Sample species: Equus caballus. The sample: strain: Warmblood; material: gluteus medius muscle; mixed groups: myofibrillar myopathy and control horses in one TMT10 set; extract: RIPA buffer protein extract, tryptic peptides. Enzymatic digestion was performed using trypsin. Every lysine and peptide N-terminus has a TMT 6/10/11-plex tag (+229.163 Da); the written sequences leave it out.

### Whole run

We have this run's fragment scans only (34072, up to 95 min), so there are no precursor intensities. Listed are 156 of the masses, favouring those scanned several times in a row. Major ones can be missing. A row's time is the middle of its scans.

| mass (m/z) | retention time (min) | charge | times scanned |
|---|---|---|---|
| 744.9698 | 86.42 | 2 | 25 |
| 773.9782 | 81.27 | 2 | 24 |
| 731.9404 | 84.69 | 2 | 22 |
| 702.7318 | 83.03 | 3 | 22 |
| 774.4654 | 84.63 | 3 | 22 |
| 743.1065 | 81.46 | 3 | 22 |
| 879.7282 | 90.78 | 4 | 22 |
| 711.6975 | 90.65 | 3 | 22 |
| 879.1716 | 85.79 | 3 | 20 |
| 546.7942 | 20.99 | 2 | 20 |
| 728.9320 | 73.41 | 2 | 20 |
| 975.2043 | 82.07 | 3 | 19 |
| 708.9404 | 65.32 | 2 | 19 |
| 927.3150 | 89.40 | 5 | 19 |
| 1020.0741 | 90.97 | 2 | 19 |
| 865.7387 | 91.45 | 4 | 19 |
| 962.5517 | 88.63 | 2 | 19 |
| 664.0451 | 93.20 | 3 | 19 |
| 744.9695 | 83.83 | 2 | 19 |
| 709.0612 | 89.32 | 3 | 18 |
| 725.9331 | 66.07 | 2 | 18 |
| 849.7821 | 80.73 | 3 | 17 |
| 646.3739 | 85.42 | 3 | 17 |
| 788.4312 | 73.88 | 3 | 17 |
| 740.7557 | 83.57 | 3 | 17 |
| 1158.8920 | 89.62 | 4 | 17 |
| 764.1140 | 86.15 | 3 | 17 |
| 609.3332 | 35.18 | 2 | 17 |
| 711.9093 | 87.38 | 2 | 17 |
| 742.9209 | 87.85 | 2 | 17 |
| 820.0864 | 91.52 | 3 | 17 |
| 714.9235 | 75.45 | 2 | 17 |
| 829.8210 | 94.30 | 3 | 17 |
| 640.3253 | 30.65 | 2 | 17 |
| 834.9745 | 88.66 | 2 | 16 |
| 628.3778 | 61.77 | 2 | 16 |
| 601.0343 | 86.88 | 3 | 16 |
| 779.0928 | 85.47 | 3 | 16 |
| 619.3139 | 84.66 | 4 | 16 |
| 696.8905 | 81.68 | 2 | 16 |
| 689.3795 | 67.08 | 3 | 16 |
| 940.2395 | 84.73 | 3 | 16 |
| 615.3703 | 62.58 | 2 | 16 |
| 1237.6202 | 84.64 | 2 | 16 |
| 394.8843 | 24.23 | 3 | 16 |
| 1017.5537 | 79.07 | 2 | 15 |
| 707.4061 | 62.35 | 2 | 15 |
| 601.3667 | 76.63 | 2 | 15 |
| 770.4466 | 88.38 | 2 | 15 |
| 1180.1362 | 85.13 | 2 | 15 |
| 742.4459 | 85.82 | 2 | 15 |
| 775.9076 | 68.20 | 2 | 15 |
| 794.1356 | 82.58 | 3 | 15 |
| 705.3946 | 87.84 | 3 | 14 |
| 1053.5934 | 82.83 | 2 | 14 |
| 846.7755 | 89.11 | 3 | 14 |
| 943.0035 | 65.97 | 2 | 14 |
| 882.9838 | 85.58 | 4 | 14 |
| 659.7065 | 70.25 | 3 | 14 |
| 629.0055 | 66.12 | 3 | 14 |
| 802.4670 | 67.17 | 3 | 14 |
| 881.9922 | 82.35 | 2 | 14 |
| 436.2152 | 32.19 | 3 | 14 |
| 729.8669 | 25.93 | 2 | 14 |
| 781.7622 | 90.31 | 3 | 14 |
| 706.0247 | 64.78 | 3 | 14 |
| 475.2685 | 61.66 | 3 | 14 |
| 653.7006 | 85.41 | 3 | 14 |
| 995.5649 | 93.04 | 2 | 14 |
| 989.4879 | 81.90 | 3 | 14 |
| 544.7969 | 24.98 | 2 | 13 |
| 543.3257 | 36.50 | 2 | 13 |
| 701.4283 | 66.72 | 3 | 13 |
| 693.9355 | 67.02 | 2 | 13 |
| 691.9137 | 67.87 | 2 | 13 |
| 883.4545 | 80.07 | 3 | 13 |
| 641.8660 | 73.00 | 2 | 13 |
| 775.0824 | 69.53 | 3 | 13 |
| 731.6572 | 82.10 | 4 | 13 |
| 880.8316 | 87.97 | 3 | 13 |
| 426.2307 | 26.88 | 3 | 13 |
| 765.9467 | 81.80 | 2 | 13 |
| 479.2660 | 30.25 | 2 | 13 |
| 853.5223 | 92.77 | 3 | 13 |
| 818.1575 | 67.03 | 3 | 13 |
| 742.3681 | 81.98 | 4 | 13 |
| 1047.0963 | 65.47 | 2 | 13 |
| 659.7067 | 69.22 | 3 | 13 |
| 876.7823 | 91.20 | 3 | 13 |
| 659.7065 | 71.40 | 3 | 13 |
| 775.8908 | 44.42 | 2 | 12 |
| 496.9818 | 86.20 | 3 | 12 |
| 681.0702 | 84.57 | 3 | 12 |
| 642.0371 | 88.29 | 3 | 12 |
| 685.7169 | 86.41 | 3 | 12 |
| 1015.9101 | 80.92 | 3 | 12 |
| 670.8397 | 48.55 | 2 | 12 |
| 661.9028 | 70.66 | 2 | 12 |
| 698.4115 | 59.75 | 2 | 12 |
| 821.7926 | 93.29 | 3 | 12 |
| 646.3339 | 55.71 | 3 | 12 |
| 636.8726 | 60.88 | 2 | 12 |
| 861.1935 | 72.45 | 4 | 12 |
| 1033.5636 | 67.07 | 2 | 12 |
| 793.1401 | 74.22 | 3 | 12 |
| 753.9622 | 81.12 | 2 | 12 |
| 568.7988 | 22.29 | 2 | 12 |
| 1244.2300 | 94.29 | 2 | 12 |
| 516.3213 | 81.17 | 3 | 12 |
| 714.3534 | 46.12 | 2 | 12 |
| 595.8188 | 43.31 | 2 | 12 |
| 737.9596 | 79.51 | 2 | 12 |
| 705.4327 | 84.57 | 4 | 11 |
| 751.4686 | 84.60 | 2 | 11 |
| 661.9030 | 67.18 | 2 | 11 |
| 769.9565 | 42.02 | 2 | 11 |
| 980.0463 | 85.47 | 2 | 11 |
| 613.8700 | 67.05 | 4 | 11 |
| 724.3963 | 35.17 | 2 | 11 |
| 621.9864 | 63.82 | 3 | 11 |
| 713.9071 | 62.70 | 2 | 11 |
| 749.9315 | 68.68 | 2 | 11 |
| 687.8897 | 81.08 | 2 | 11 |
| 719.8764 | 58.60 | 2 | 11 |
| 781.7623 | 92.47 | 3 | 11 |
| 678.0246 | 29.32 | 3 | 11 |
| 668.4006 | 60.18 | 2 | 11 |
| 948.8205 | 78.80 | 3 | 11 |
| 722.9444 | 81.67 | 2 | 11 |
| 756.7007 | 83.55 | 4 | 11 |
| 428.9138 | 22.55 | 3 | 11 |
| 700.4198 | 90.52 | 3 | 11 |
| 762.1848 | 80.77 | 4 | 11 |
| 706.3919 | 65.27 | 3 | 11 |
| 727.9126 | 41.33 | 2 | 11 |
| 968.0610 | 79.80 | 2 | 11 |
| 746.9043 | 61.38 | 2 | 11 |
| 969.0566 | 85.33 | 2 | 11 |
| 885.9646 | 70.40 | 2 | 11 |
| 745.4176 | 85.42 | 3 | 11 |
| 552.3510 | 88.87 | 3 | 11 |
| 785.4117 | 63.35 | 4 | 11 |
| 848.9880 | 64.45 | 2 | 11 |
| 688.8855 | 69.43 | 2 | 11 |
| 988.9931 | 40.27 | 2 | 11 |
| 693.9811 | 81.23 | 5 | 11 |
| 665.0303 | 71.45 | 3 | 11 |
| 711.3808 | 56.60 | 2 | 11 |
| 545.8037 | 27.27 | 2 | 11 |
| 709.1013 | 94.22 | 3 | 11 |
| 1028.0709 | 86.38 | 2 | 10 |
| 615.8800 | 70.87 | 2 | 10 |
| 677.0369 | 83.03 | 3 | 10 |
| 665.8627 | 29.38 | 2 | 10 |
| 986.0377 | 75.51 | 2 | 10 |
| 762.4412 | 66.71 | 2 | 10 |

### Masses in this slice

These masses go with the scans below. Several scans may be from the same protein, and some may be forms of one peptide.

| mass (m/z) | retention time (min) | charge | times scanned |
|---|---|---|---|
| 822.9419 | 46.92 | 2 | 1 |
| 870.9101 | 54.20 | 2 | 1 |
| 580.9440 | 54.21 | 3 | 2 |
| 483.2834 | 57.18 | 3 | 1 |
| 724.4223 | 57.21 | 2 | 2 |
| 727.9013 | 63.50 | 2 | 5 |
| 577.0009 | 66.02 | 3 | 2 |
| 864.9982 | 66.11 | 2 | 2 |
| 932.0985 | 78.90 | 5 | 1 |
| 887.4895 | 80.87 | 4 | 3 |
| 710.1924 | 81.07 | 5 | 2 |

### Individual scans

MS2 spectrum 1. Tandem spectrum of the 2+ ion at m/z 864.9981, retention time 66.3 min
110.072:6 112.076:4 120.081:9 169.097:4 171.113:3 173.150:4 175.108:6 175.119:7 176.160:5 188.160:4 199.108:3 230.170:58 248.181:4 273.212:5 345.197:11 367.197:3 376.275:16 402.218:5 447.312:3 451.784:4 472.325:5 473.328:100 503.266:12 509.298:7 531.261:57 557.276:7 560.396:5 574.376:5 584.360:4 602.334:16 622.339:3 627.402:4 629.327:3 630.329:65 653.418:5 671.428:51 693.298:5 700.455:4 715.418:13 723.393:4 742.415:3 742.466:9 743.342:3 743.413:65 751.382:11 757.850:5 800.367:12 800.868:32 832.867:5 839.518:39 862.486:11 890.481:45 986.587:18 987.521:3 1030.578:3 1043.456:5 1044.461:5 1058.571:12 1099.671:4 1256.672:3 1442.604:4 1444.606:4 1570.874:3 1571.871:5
Explained peaks: y1 +K = 376.275, y2 +P = 473.328, y3 +T = 574.376, y4 +P = 671.428, y5 +A = 742.466, y6 +P = 839.518, y7 +F = 986.587, y8 +I = 1099.671, b1 +D = 345.197, b2 +G = 402.218, b3 +E = 531.261, b4 +V = 630.329, b5 +I = 743.413, b6 +F = 890.481, b8 +PA = 1058.571, b10 +PT = 1256.672, y4-18 = 653.418, a3 = 503.266, a4 = 602.334, a5 = 715.418, a6 = 862.486, a8 = 1030.578, internal-PA = 169.097, internal-PT-28 = 171.113, internal-PT = 199.108, internal-PAPT = 367.197, imm(F) = 120.081, tag ion = 230.170
Candidate: DGEVIFPAPTPK
P(correct): 0.99

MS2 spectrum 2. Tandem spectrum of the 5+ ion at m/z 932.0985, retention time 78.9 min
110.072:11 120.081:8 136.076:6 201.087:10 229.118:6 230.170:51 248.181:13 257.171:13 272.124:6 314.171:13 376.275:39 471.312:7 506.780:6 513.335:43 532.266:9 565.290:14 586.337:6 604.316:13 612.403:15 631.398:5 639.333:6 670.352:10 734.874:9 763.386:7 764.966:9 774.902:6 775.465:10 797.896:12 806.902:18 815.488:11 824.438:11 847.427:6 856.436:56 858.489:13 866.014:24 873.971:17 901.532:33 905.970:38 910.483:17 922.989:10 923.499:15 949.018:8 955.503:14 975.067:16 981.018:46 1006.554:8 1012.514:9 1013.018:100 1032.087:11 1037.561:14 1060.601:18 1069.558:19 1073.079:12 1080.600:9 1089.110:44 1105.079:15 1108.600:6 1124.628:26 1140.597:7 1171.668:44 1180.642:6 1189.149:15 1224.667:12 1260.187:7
Explained peaks: y1 +K = 376.275, y2 +H = 513.335, y2^2 = 257.171, y3 +V = 612.403, y4 +Y = 775.465, y8 = 1171.668, y8^2 = 586.337, y9^2 +K = 764.966, y10^2 +T = 815.488, y11^2 +T = 866.014, y12^2 +A = 901.532, y13^2 +F = 975.067, y14^2 +N = 1032.087, y15^2 +G = 1060.601, y16^2 +G = 1089.110, y17^2 +A = 1124.628, y18^2 +E = 1189.149, y19^2 +A = 1224.667, y20^2 +A = 1260.187, b7^2 = 670.352, b8^2 +E = 734.874, b9^2 +G = 763.386, b10^2 +S = 806.902, b11^2 +V = 856.436, b12^2 +V = 905.970, b13^2 +V = 955.503, b14^2 +D = 1013.018, b15^2 +L = 1069.558, b16^2 +A = 1105.079, b17^2 +A = 1140.597, y16-17^2 = 1080.600, y18-17^2 = 1180.642, b10-18^2 = 797.896, b11-18^2 = 847.427, internal-AE = 201.087, internal-DL = 229.118, internal-AAE = 272.124, internal-VVD = 314.171, internal-ATTK = 631.398, imm(H) = 110.072, imm(F) = 120.081, imm(Y) = 136.076, tag ion = 230.170
Candidate: EM[Oxidation]IESM[Oxidation]KEGSVVVDLAAEAGGNFATTKPGELYVHK
P(correct): 0.99

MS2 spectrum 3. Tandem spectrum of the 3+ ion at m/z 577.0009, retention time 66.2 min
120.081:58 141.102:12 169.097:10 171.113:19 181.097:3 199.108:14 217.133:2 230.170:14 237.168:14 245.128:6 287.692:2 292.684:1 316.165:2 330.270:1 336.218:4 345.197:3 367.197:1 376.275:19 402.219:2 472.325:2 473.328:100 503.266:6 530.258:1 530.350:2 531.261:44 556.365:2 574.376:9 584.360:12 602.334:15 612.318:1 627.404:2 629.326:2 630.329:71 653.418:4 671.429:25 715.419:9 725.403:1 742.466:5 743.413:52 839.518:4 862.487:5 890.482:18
Same neutral mass as scan 1, at another charge and at about the same time. Recurring here: that scan's b5, b6, y1, y2, y3, y4, y5 and y6.
Explained peaks: y1 +K = 376.275, y2 +P = 473.328, y2^2 = 237.168, y3 +T = 574.376, y3^2 = 287.692, y4 +P = 671.429, y4^2 = 336.218, y5 +A = 742.466, y6 +P = 839.518, b1 +D = 345.197, b2 +G = 402.219, b3 +E = 531.261, b4 +V = 630.329, b5 +I = 743.413, b6 +F = 890.482, y3-18 = 556.365, y4-18 = 653.418, b4-18 = 612.318, b5-18 = 725.403, a3 = 503.266, a4 = 602.334, a5 = 715.419, a6 = 862.487, internal-PA-28 = 141.102, internal-PA = 169.097, internal-PT-28 = 171.113, internal-PT-18 = 181.097, internal-PT = 199.108, internal-FP-28 = 217.133, internal-FP = 245.128, internal-FPA = 316.165, internal-PAPT = 367.197, imm(F) = 120.081, tag ion = 230.170
Candidate: DGEVIFPAPTPK
P(correct): 0.99

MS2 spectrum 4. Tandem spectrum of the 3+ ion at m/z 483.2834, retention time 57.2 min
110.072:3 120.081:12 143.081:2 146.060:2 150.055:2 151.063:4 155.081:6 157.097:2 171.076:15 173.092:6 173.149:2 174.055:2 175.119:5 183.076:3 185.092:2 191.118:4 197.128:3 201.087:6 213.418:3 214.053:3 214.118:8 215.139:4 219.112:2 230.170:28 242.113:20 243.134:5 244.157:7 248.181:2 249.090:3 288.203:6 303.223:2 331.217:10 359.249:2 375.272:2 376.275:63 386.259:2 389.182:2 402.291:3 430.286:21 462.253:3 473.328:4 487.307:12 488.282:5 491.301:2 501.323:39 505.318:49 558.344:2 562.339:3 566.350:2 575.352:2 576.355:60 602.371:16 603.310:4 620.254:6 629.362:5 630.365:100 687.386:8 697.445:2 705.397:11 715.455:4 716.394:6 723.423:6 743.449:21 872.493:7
Explained peaks: y1 +K = 376.275, y2 +E = 505.318, y3 +A = 576.355, y4 +E = 705.397, b1 +T = 331.217, b2 +V = 430.286, b3 +A = 501.323, b4 +E = 630.365, b5 +L = 743.449, b6 +E = 872.493, y1-17 = 359.249, y2-18 = 487.307, y2-18^2 = 244.157, y3-18 = 558.344, y4-18 = 687.386, a1 = 303.223, a2 = 402.291, a3 = 473.328, a4 = 602.371, a5 = 715.455, internal-AE-28 = 173.092, internal-AE-18 = 183.076, internal-AE = 201.087, internal-EL-28 = 215.139, internal-EL = 243.134, tag ion = 230.170
Candidate: TVAELEAEK
P(correct): 0.99

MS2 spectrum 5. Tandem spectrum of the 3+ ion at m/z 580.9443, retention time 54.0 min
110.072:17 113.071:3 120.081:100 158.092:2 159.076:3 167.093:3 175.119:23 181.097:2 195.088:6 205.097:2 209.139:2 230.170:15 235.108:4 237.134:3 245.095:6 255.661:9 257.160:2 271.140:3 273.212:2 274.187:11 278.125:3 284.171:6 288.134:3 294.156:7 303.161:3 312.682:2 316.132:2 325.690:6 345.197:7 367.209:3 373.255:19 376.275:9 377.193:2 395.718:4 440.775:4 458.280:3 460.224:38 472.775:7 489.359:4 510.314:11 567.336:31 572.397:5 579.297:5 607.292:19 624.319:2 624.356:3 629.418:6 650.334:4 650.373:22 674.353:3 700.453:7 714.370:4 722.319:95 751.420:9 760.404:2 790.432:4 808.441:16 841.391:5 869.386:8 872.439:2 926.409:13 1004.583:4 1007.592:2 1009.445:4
Explained peaks: y1 +R = 175.119, y2 +V = 274.187, y3 +V = 373.255, y4 +H = 510.314, y4^2 = 255.661, y5 +G = 567.336, y5^2 = 284.171, y6 +M[Oxidation] = 714.370, y8 +GT = 872.439, b1 +D = 345.197, b2 +D = 460.224, b3 +F = 607.292, b4 +D = 722.319, b5 +F = 869.386, b6 +G = 926.409, y1-17 = 158.092, y2-17 = 257.160, y6-64 = 650.373, y7-64 = 751.420, y8-64 = 808.441, b7-18 = 1009.445, a3 = 579.297, a5 = 841.391, internal-GT = 159.076, internal-GH-28 = 167.093, internal-GH = 195.088, internal-FG = 205.097, internal-HV-28 = 209.139, internal-HV = 237.134, internal-GHV = 294.156, imm(H) = 110.072, imm(F) = 120.081, tag ion = 230.170
Candidate: DDFDFGTM[Oxidation]GHVVR
P(correct): 0.99

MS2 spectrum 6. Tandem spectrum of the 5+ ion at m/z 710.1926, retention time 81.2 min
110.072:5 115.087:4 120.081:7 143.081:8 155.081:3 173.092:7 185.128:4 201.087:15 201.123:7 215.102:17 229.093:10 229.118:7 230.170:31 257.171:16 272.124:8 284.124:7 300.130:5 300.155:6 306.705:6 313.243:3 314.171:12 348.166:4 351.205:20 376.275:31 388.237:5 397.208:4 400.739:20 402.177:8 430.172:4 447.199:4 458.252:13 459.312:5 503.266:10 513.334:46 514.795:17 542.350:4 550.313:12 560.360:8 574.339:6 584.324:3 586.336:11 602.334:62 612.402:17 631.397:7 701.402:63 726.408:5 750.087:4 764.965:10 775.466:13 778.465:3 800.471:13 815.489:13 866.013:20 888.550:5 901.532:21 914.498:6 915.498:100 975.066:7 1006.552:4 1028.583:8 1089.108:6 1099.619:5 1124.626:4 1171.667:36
Compared with scan 2, this peptide measures about 1109.53 Da lighter. Shared peaks include scan 2's y8^2, y9^2, y10^2, y11^2, y12^2, y13^2, y16^2 and y17^2.
Explained peaks: y1 +K = 376.275, y2 +H = 513.334, y2^2 = 257.171, y3 +V = 612.402, y3^2 = 306.705, y4 +Y = 775.466, y4^2 = 388.237, y5 +L = 888.550, y8 +PGE = 1171.667, y8^2 = 586.336, y9^2 +K = 764.965, y10^2 +T = 815.489, y11^2 +T = 866.013, y12^2 +A = 901.532, y13^2 +F = 975.066, y16^2 +GGN = 1089.108, y16^3 = 726.408, y17^2 +A = 1124.626, y17^3 = 750.087, b3 +EGS = 503.266, b4 +V = 602.334, b5 +V = 701.402, b6 +V = 800.471, b7 +D = 915.498, b8 +L = 1028.583, b9 +A = 1099.619, b4-18 = 584.324, a4 = 574.339, internal-AA-28 = 115.087, internal-AA = 143.081, internal-PG = 155.081, internal-AT = 173.092, internal-LA = 185.128, internal-AE = 201.087, internal-DL-28 = 201.123, internal-VD = 215.102, internal-GGN = 229.093, internal-DL = 229.118, internal-AAE = 272.124, internal-PGE = 284.124, internal-AGGN = 300.130, internal-DLA = 300.155, internal-VVD = 314.171, internal-PGEL = 397.208, internal-TK = 459.312, internal-TTK-18 = 542.350, internal-TTK = 560.360, internal-ATTK = 631.397, imm(H) = 110.072, imm(F) = 120.081, tag ion = 230.170
Candidate: EGSVVVDLAAEAGGNFATTKPGELYVHK
P(correct): 0.99

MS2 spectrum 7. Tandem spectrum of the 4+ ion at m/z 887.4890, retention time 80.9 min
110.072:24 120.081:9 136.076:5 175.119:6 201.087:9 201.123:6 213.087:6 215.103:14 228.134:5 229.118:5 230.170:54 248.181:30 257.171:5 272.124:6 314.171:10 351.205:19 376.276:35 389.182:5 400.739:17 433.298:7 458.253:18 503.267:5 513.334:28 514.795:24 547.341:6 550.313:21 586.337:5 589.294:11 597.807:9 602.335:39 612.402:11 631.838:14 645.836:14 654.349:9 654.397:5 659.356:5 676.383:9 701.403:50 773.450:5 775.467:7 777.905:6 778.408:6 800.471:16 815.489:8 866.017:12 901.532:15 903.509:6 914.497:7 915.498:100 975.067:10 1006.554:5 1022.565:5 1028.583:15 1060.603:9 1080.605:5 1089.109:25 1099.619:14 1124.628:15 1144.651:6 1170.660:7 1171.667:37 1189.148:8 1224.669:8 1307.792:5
The same neutral mass as scan 6, at another charge and at about the same time. Shared peaks include scan 6's y8, y8^2, y10^2, y11^2, y12^2, y13^2, y16^2 and y17^2.
Explained peaks: y1 +K = 376.276, y2 +H = 513.334, y2^2 = 257.171, y3 +V = 612.402, y4 +Y = 775.467, y8 = 1171.667, y8^2 = 586.337, y10^2 +TK = 815.489, y11^2 +T = 866.017, y12^2 +A = 901.532, y13^2 +F = 975.067, y15^2 +GN = 1060.603, y16^2 +G = 1089.109, y17^2 +A = 1124.628, y18^2 +E = 1189.148, y19^2 +A = 1224.669, b3 +EGS = 503.267, b4 +V = 602.335, b5 +V = 701.403, b6 +V = 800.471, b7 +D = 915.498, b8 +L = 1028.583, b9 +A = 1099.619, b10 +A = 1170.660, y16-17^2 = 1080.605, internal-AE = 201.087, internal-DL-28 = 201.123, internal-VD = 215.103, internal-DL = 229.118, internal-AAE = 272.124, internal-VVD = 314.171, imm(H) = 110.072, imm(F) = 120.081, imm(Y) = 136.076, tag ion = 230.170
Candidate: EGSVVVDLAAEAGGNFATTKPGELYVHK
P(correct): 0.99

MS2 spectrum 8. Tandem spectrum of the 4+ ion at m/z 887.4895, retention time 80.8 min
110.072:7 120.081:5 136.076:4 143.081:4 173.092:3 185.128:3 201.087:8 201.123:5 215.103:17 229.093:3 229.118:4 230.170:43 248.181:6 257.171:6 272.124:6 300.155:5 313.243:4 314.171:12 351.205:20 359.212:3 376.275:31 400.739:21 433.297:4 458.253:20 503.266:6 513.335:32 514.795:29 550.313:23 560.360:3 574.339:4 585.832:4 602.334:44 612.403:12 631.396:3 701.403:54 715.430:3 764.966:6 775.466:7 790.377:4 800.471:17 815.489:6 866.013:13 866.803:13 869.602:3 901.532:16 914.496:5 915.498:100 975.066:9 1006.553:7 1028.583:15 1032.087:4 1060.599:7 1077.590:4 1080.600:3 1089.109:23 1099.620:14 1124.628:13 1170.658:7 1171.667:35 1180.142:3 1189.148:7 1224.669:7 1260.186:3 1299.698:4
The same precursor as scan 7 and at about the same time. The peaks in common include scan 7's y11^2, y12^2, y13^2, y15^2, y16^2, y17^2, y18^2 and y19^2.
Explained peaks: y1 +K = 376.275, y2 +H = 513.335, y2^2 = 257.171, y3 +V = 612.403, y4 +Y = 775.466, y8 = 1171.667, y9^2 +K = 764.966, y10^2 +T = 815.489, y11^2 +T = 866.013, y12^2 +A = 901.532, y13^2 +F = 975.066, y14^2 +N = 1032.087, y15^2 +G = 1060.599, y16^2 +G = 1089.109, y17^2 +A = 1124.628, y18^2 +E = 1189.148, y19^2 +A = 1224.669, y20^2 +A = 1260.186, b1 +E = 359.212, b3 +GS = 503.266, b4 +V = 602.334, b5 +V = 701.403, b6 +V = 800.471, b7 +D = 915.498, b8 +L = 1028.583, b9 +A = 1099.620, b10 +A = 1170.658, b11 +E = 1299.698, y16-17^2 = 1080.600, a4 = 574.339, internal-AA = 143.081, internal-AT = 173.092, internal-LA = 185.128, internal-AE = 201.087, internal-DL-28 = 201.123, internal-VD = 215.103, internal-GGN = 229.093, internal-DL = 229.118, internal-AAE = 272.124, internal-DLA = 300.155, internal-VVD = 314.171, internal-TTK = 560.360, internal-ATTK = 631.396, imm(H) = 110.072, imm(F) = 120.081, imm(Y) = 136.076, tag ion = 230.170
Candidate: EGSVVVDLAAEAGGNFATTKPGELYVHK
P(correct): 0.99

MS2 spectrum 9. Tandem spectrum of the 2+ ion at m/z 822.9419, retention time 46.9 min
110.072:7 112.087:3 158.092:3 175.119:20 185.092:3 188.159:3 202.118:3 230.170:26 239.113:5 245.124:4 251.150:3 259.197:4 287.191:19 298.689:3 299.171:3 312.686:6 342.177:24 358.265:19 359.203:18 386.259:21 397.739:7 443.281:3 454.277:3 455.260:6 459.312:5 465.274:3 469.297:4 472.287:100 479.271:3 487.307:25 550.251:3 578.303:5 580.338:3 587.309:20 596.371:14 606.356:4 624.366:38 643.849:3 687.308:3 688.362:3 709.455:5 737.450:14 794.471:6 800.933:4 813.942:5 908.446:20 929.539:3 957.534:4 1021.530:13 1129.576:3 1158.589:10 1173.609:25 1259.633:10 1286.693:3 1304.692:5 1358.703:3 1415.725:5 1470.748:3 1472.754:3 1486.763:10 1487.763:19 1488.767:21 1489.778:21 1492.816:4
Explained peaks: y1 +R = 175.119, y3 +PS = 359.203, y4 +L = 472.287, y5 +D = 587.309, y6 +T = 688.362, y8 +GY = 908.446, y9 +I = 1021.530, y10 +H = 1158.589, y11 +T = 1259.633, y12 +V = 1358.703, b1 +G = 287.191, b2 +V = 386.259, b3 +T = 487.307, b4 +H = 624.366, b5 +I = 737.450, b6 +G = 794.471, b6^2 = 397.739, b7 +Y = 957.534, b7^2 = 479.271, b9 +TD = 1173.609, b10 +L = 1286.693, b10^2 = 643.849, y1-17 = 158.092, y2-17 = 245.124, y3-17 = 342.177, y4-18 = 454.277, y4-17 = 455.260, b3-18 = 469.297, b4-18 = 606.356, b9-18^2 = 578.303, a1 = 259.197, a2 = 358.265, a3 = 459.312, a4 = 596.371, a5 = 709.455, a7 = 929.539, precursor-18^2 = 813.942, internal-PS = 185.092, internal-TH = 239.113, internal-HI = 251.150, imm(H) = 110.072, imm(R-17) = 112.087, tag ion = 230.170
Candidate: GVTHIGYTDLPSR
P(correct): 0.99

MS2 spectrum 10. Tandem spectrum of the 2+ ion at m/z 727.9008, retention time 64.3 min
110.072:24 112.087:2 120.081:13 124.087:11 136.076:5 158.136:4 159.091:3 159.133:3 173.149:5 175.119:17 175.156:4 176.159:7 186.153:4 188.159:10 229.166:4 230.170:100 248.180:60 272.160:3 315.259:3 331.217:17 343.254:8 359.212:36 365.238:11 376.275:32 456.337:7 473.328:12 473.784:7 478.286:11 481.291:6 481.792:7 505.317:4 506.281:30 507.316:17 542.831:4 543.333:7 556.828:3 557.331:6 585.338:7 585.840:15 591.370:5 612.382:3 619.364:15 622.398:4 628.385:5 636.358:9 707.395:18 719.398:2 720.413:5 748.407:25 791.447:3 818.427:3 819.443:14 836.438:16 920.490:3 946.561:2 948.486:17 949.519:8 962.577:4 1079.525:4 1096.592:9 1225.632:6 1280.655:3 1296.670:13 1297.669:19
Explained peaks: y1 +K = 376.275, y2 +M = 507.316, y3 +E = 636.358, y4 +A = 707.395, y5 +E = 836.438, y6 +I = 949.519, y7 +F = 1096.592, b1 +E = 359.212, b2 +F = 506.281, b3 +I = 619.364, b4 +E = 748.407, b5 +A = 819.443, b6 +E = 948.486, b7 +M = 1079.525, y5-18 = 818.427, a1 = 331.217, a2 = 478.286, a3 = 591.370, a4 = 720.413, a5 = 791.447, a6 = 920.490, imm(F) = 120.081, tag ion = 230.170
Candidate: EFIEAEMK
P(correct): 0.99

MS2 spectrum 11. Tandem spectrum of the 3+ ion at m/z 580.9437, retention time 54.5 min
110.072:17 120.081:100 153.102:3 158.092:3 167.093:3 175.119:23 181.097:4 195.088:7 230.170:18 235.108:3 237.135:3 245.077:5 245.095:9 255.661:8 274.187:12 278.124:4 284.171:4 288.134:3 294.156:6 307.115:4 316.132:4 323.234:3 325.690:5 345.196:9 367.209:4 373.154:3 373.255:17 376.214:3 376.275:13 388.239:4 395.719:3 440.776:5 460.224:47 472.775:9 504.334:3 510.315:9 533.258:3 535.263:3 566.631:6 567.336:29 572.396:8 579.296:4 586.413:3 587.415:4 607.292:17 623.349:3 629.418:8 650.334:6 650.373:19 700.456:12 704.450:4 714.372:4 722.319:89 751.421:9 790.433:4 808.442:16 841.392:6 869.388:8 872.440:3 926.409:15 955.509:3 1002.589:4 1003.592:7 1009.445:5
Same precursor as scan 5 and at about the same time. Recurring here: that scan's y2, y3, y4, y4^2, y5, y5^2, y6 and y8.
Explained peaks: y1 +R = 175.119, y2 +V = 274.187, y3 +V = 373.255, y4 +H = 510.315, y4^2 = 255.661, y5 +G = 567.336, y5^2 = 284.171, y6 +M[Oxidation] = 714.372, y8 +GT = 872.440, b1 +D = 345.196, b2 +D = 460.224, b3 +F = 607.292, b4 +D = 722.319, b5 +F = 869.388, b6 +G = 926.409, y1-17 = 158.092, y6-64 = 650.373, y7-64 = 751.421, y8-64 = 808.442, y9-64 = 955.509, b7-18 = 1009.445, a3 = 579.296, a5 = 841.392, internal-GH-28 = 167.093, internal-GH = 195.088, internal-HV = 237.135, internal-GHV = 294.156, imm(H) = 110.072, imm(F) = 120.081, tag ion = 230.170
Candidate: DDFDFGTM[Oxidation]GHVVR
P(correct): 0.99

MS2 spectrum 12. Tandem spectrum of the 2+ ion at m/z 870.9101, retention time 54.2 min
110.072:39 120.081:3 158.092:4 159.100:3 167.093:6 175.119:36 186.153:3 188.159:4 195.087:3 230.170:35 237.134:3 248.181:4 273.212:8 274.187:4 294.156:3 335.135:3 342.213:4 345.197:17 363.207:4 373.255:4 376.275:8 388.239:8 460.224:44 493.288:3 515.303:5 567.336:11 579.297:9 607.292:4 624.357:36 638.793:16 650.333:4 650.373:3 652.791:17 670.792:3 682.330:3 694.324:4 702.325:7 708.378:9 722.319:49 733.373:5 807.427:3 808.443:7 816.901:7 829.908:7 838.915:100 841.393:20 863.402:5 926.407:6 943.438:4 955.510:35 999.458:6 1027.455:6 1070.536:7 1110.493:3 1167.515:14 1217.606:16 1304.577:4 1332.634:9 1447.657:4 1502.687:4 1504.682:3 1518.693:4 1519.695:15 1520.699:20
Same neutral mass as scan 11, at another charge and at about the same time. The peaks in common include scan 11's b2, b3, b4, b6, y1, y2, y3 and y5.
Explained peaks: y1 +R = 175.119, y2 +V = 274.187, y3 +V = 373.255, y5 +GH = 567.336, b1 +D = 345.197, b2 +D = 460.224, b3 +F = 607.292, b4 +D = 722.319, b6 +FG = 926.407, b7 +T = 1027.455, y1-17 = 158.092, y4-17 = 493.288, y6-64 = 650.373, y8-64 = 808.443, y9-64 = 955.510, y10-64 = 1070.536, y11-64 = 1217.606, y12-64 = 1332.634, b8-64 = 1110.493, b9-64 = 1167.515, b10-64 = 1304.577, a3 = 579.297, a4 = 694.324, a7 = 999.458, precursor-64^2 = 838.915, internal-GHV = 294.156, imm(H) = 110.072, imm(F) = 120.081, tag ion = 230.170
Candidate: DDFDFGTM[Oxidation]GHVVR
P(correct): 0.99

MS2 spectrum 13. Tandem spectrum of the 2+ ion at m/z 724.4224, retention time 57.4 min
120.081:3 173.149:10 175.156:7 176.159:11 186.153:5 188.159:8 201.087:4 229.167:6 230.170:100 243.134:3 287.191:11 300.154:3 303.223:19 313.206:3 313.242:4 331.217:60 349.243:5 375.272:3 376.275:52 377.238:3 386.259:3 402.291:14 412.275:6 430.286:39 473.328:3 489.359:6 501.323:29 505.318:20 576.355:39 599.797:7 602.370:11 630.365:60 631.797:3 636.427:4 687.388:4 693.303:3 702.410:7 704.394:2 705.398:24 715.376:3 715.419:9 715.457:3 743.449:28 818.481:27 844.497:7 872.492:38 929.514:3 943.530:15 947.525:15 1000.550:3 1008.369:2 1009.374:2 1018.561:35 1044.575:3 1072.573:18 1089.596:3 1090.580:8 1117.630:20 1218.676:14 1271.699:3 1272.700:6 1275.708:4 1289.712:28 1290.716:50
Same neutral mass as scan 4, in a different charge state and at about the same time. The peaks in common include scan 4's b3, b4, b5, b6, y1, y2, y3 and y4.
Explained peaks: y1 +K = 376.275, y2 +E = 505.318, y3 +A = 576.355, y4 +E = 705.398, y5 +L = 818.481, y6 +E = 947.525, y7 +A = 1018.561, y8 +V = 1117.630, b1 +T = 331.217, b2 +V = 430.286, b3 +A = 501.323, b4 +E = 630.365, b5 +L = 743.449, b6 +E = 872.492, b7 +A = 943.530, b8 +E = 1072.573, y4-18 = 687.388, y6-18 = 929.514, y7-18 = 1000.550, b2-18 = 412.275, a1 = 303.223, a2 = 402.291, a3 = 473.328, a4 = 602.370, a5 = 715.457, a6 = 844.497, a8 = 1044.575, precursor-18^2 = 715.419, internal-AE = 201.087, internal-EL = 243.134, internal-VAE = 300.154, tag ion = 230.170
Candidate: TVAELEAEK
P(correct): 0.99

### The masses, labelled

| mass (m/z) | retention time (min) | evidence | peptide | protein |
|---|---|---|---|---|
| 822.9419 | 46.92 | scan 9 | GVTHIGYTDLPSR | NNT |
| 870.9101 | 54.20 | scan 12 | DDFDFGTM[Oxidation]GHVVR | NNT |
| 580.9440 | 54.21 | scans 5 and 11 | DDFDFGTM[Oxidation]GHVVR | NNT |
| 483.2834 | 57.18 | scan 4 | TVAELEAEK | NNT |
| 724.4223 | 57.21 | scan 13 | TVAELEAEK | NNT |
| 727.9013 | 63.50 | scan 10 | EFIEAEMK | NNT |
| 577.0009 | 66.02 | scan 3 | DGEVIFPAPTPK | NNT |
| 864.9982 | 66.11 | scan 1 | DGEVIFPAPTPK | NNT |
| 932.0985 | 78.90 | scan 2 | EM[Oxidation]IESM[Oxidation]KEGSVVVDLAAEAGGNFATTKPGELYVHK | NNT |
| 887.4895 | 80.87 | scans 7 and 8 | EGSVVVDLAAEAGGNFATTKPGELYVHK | NNT |
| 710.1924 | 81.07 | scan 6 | EGSVVVDLAAEAGGNFATTKPGELYVHK | NNT |

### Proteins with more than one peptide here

- Scans 1, 2, 3, 4, 5, 6, 7, 8, 9, 10, 11, 12 and 13: 7 peptides of NAD(P) transhydrogenase, mitochondrial (NNT, A0A3Q2HMT7). These scans cover residues 297-304, 334-381, 414-426, 433-444 and 456-464 of its 1129 residues.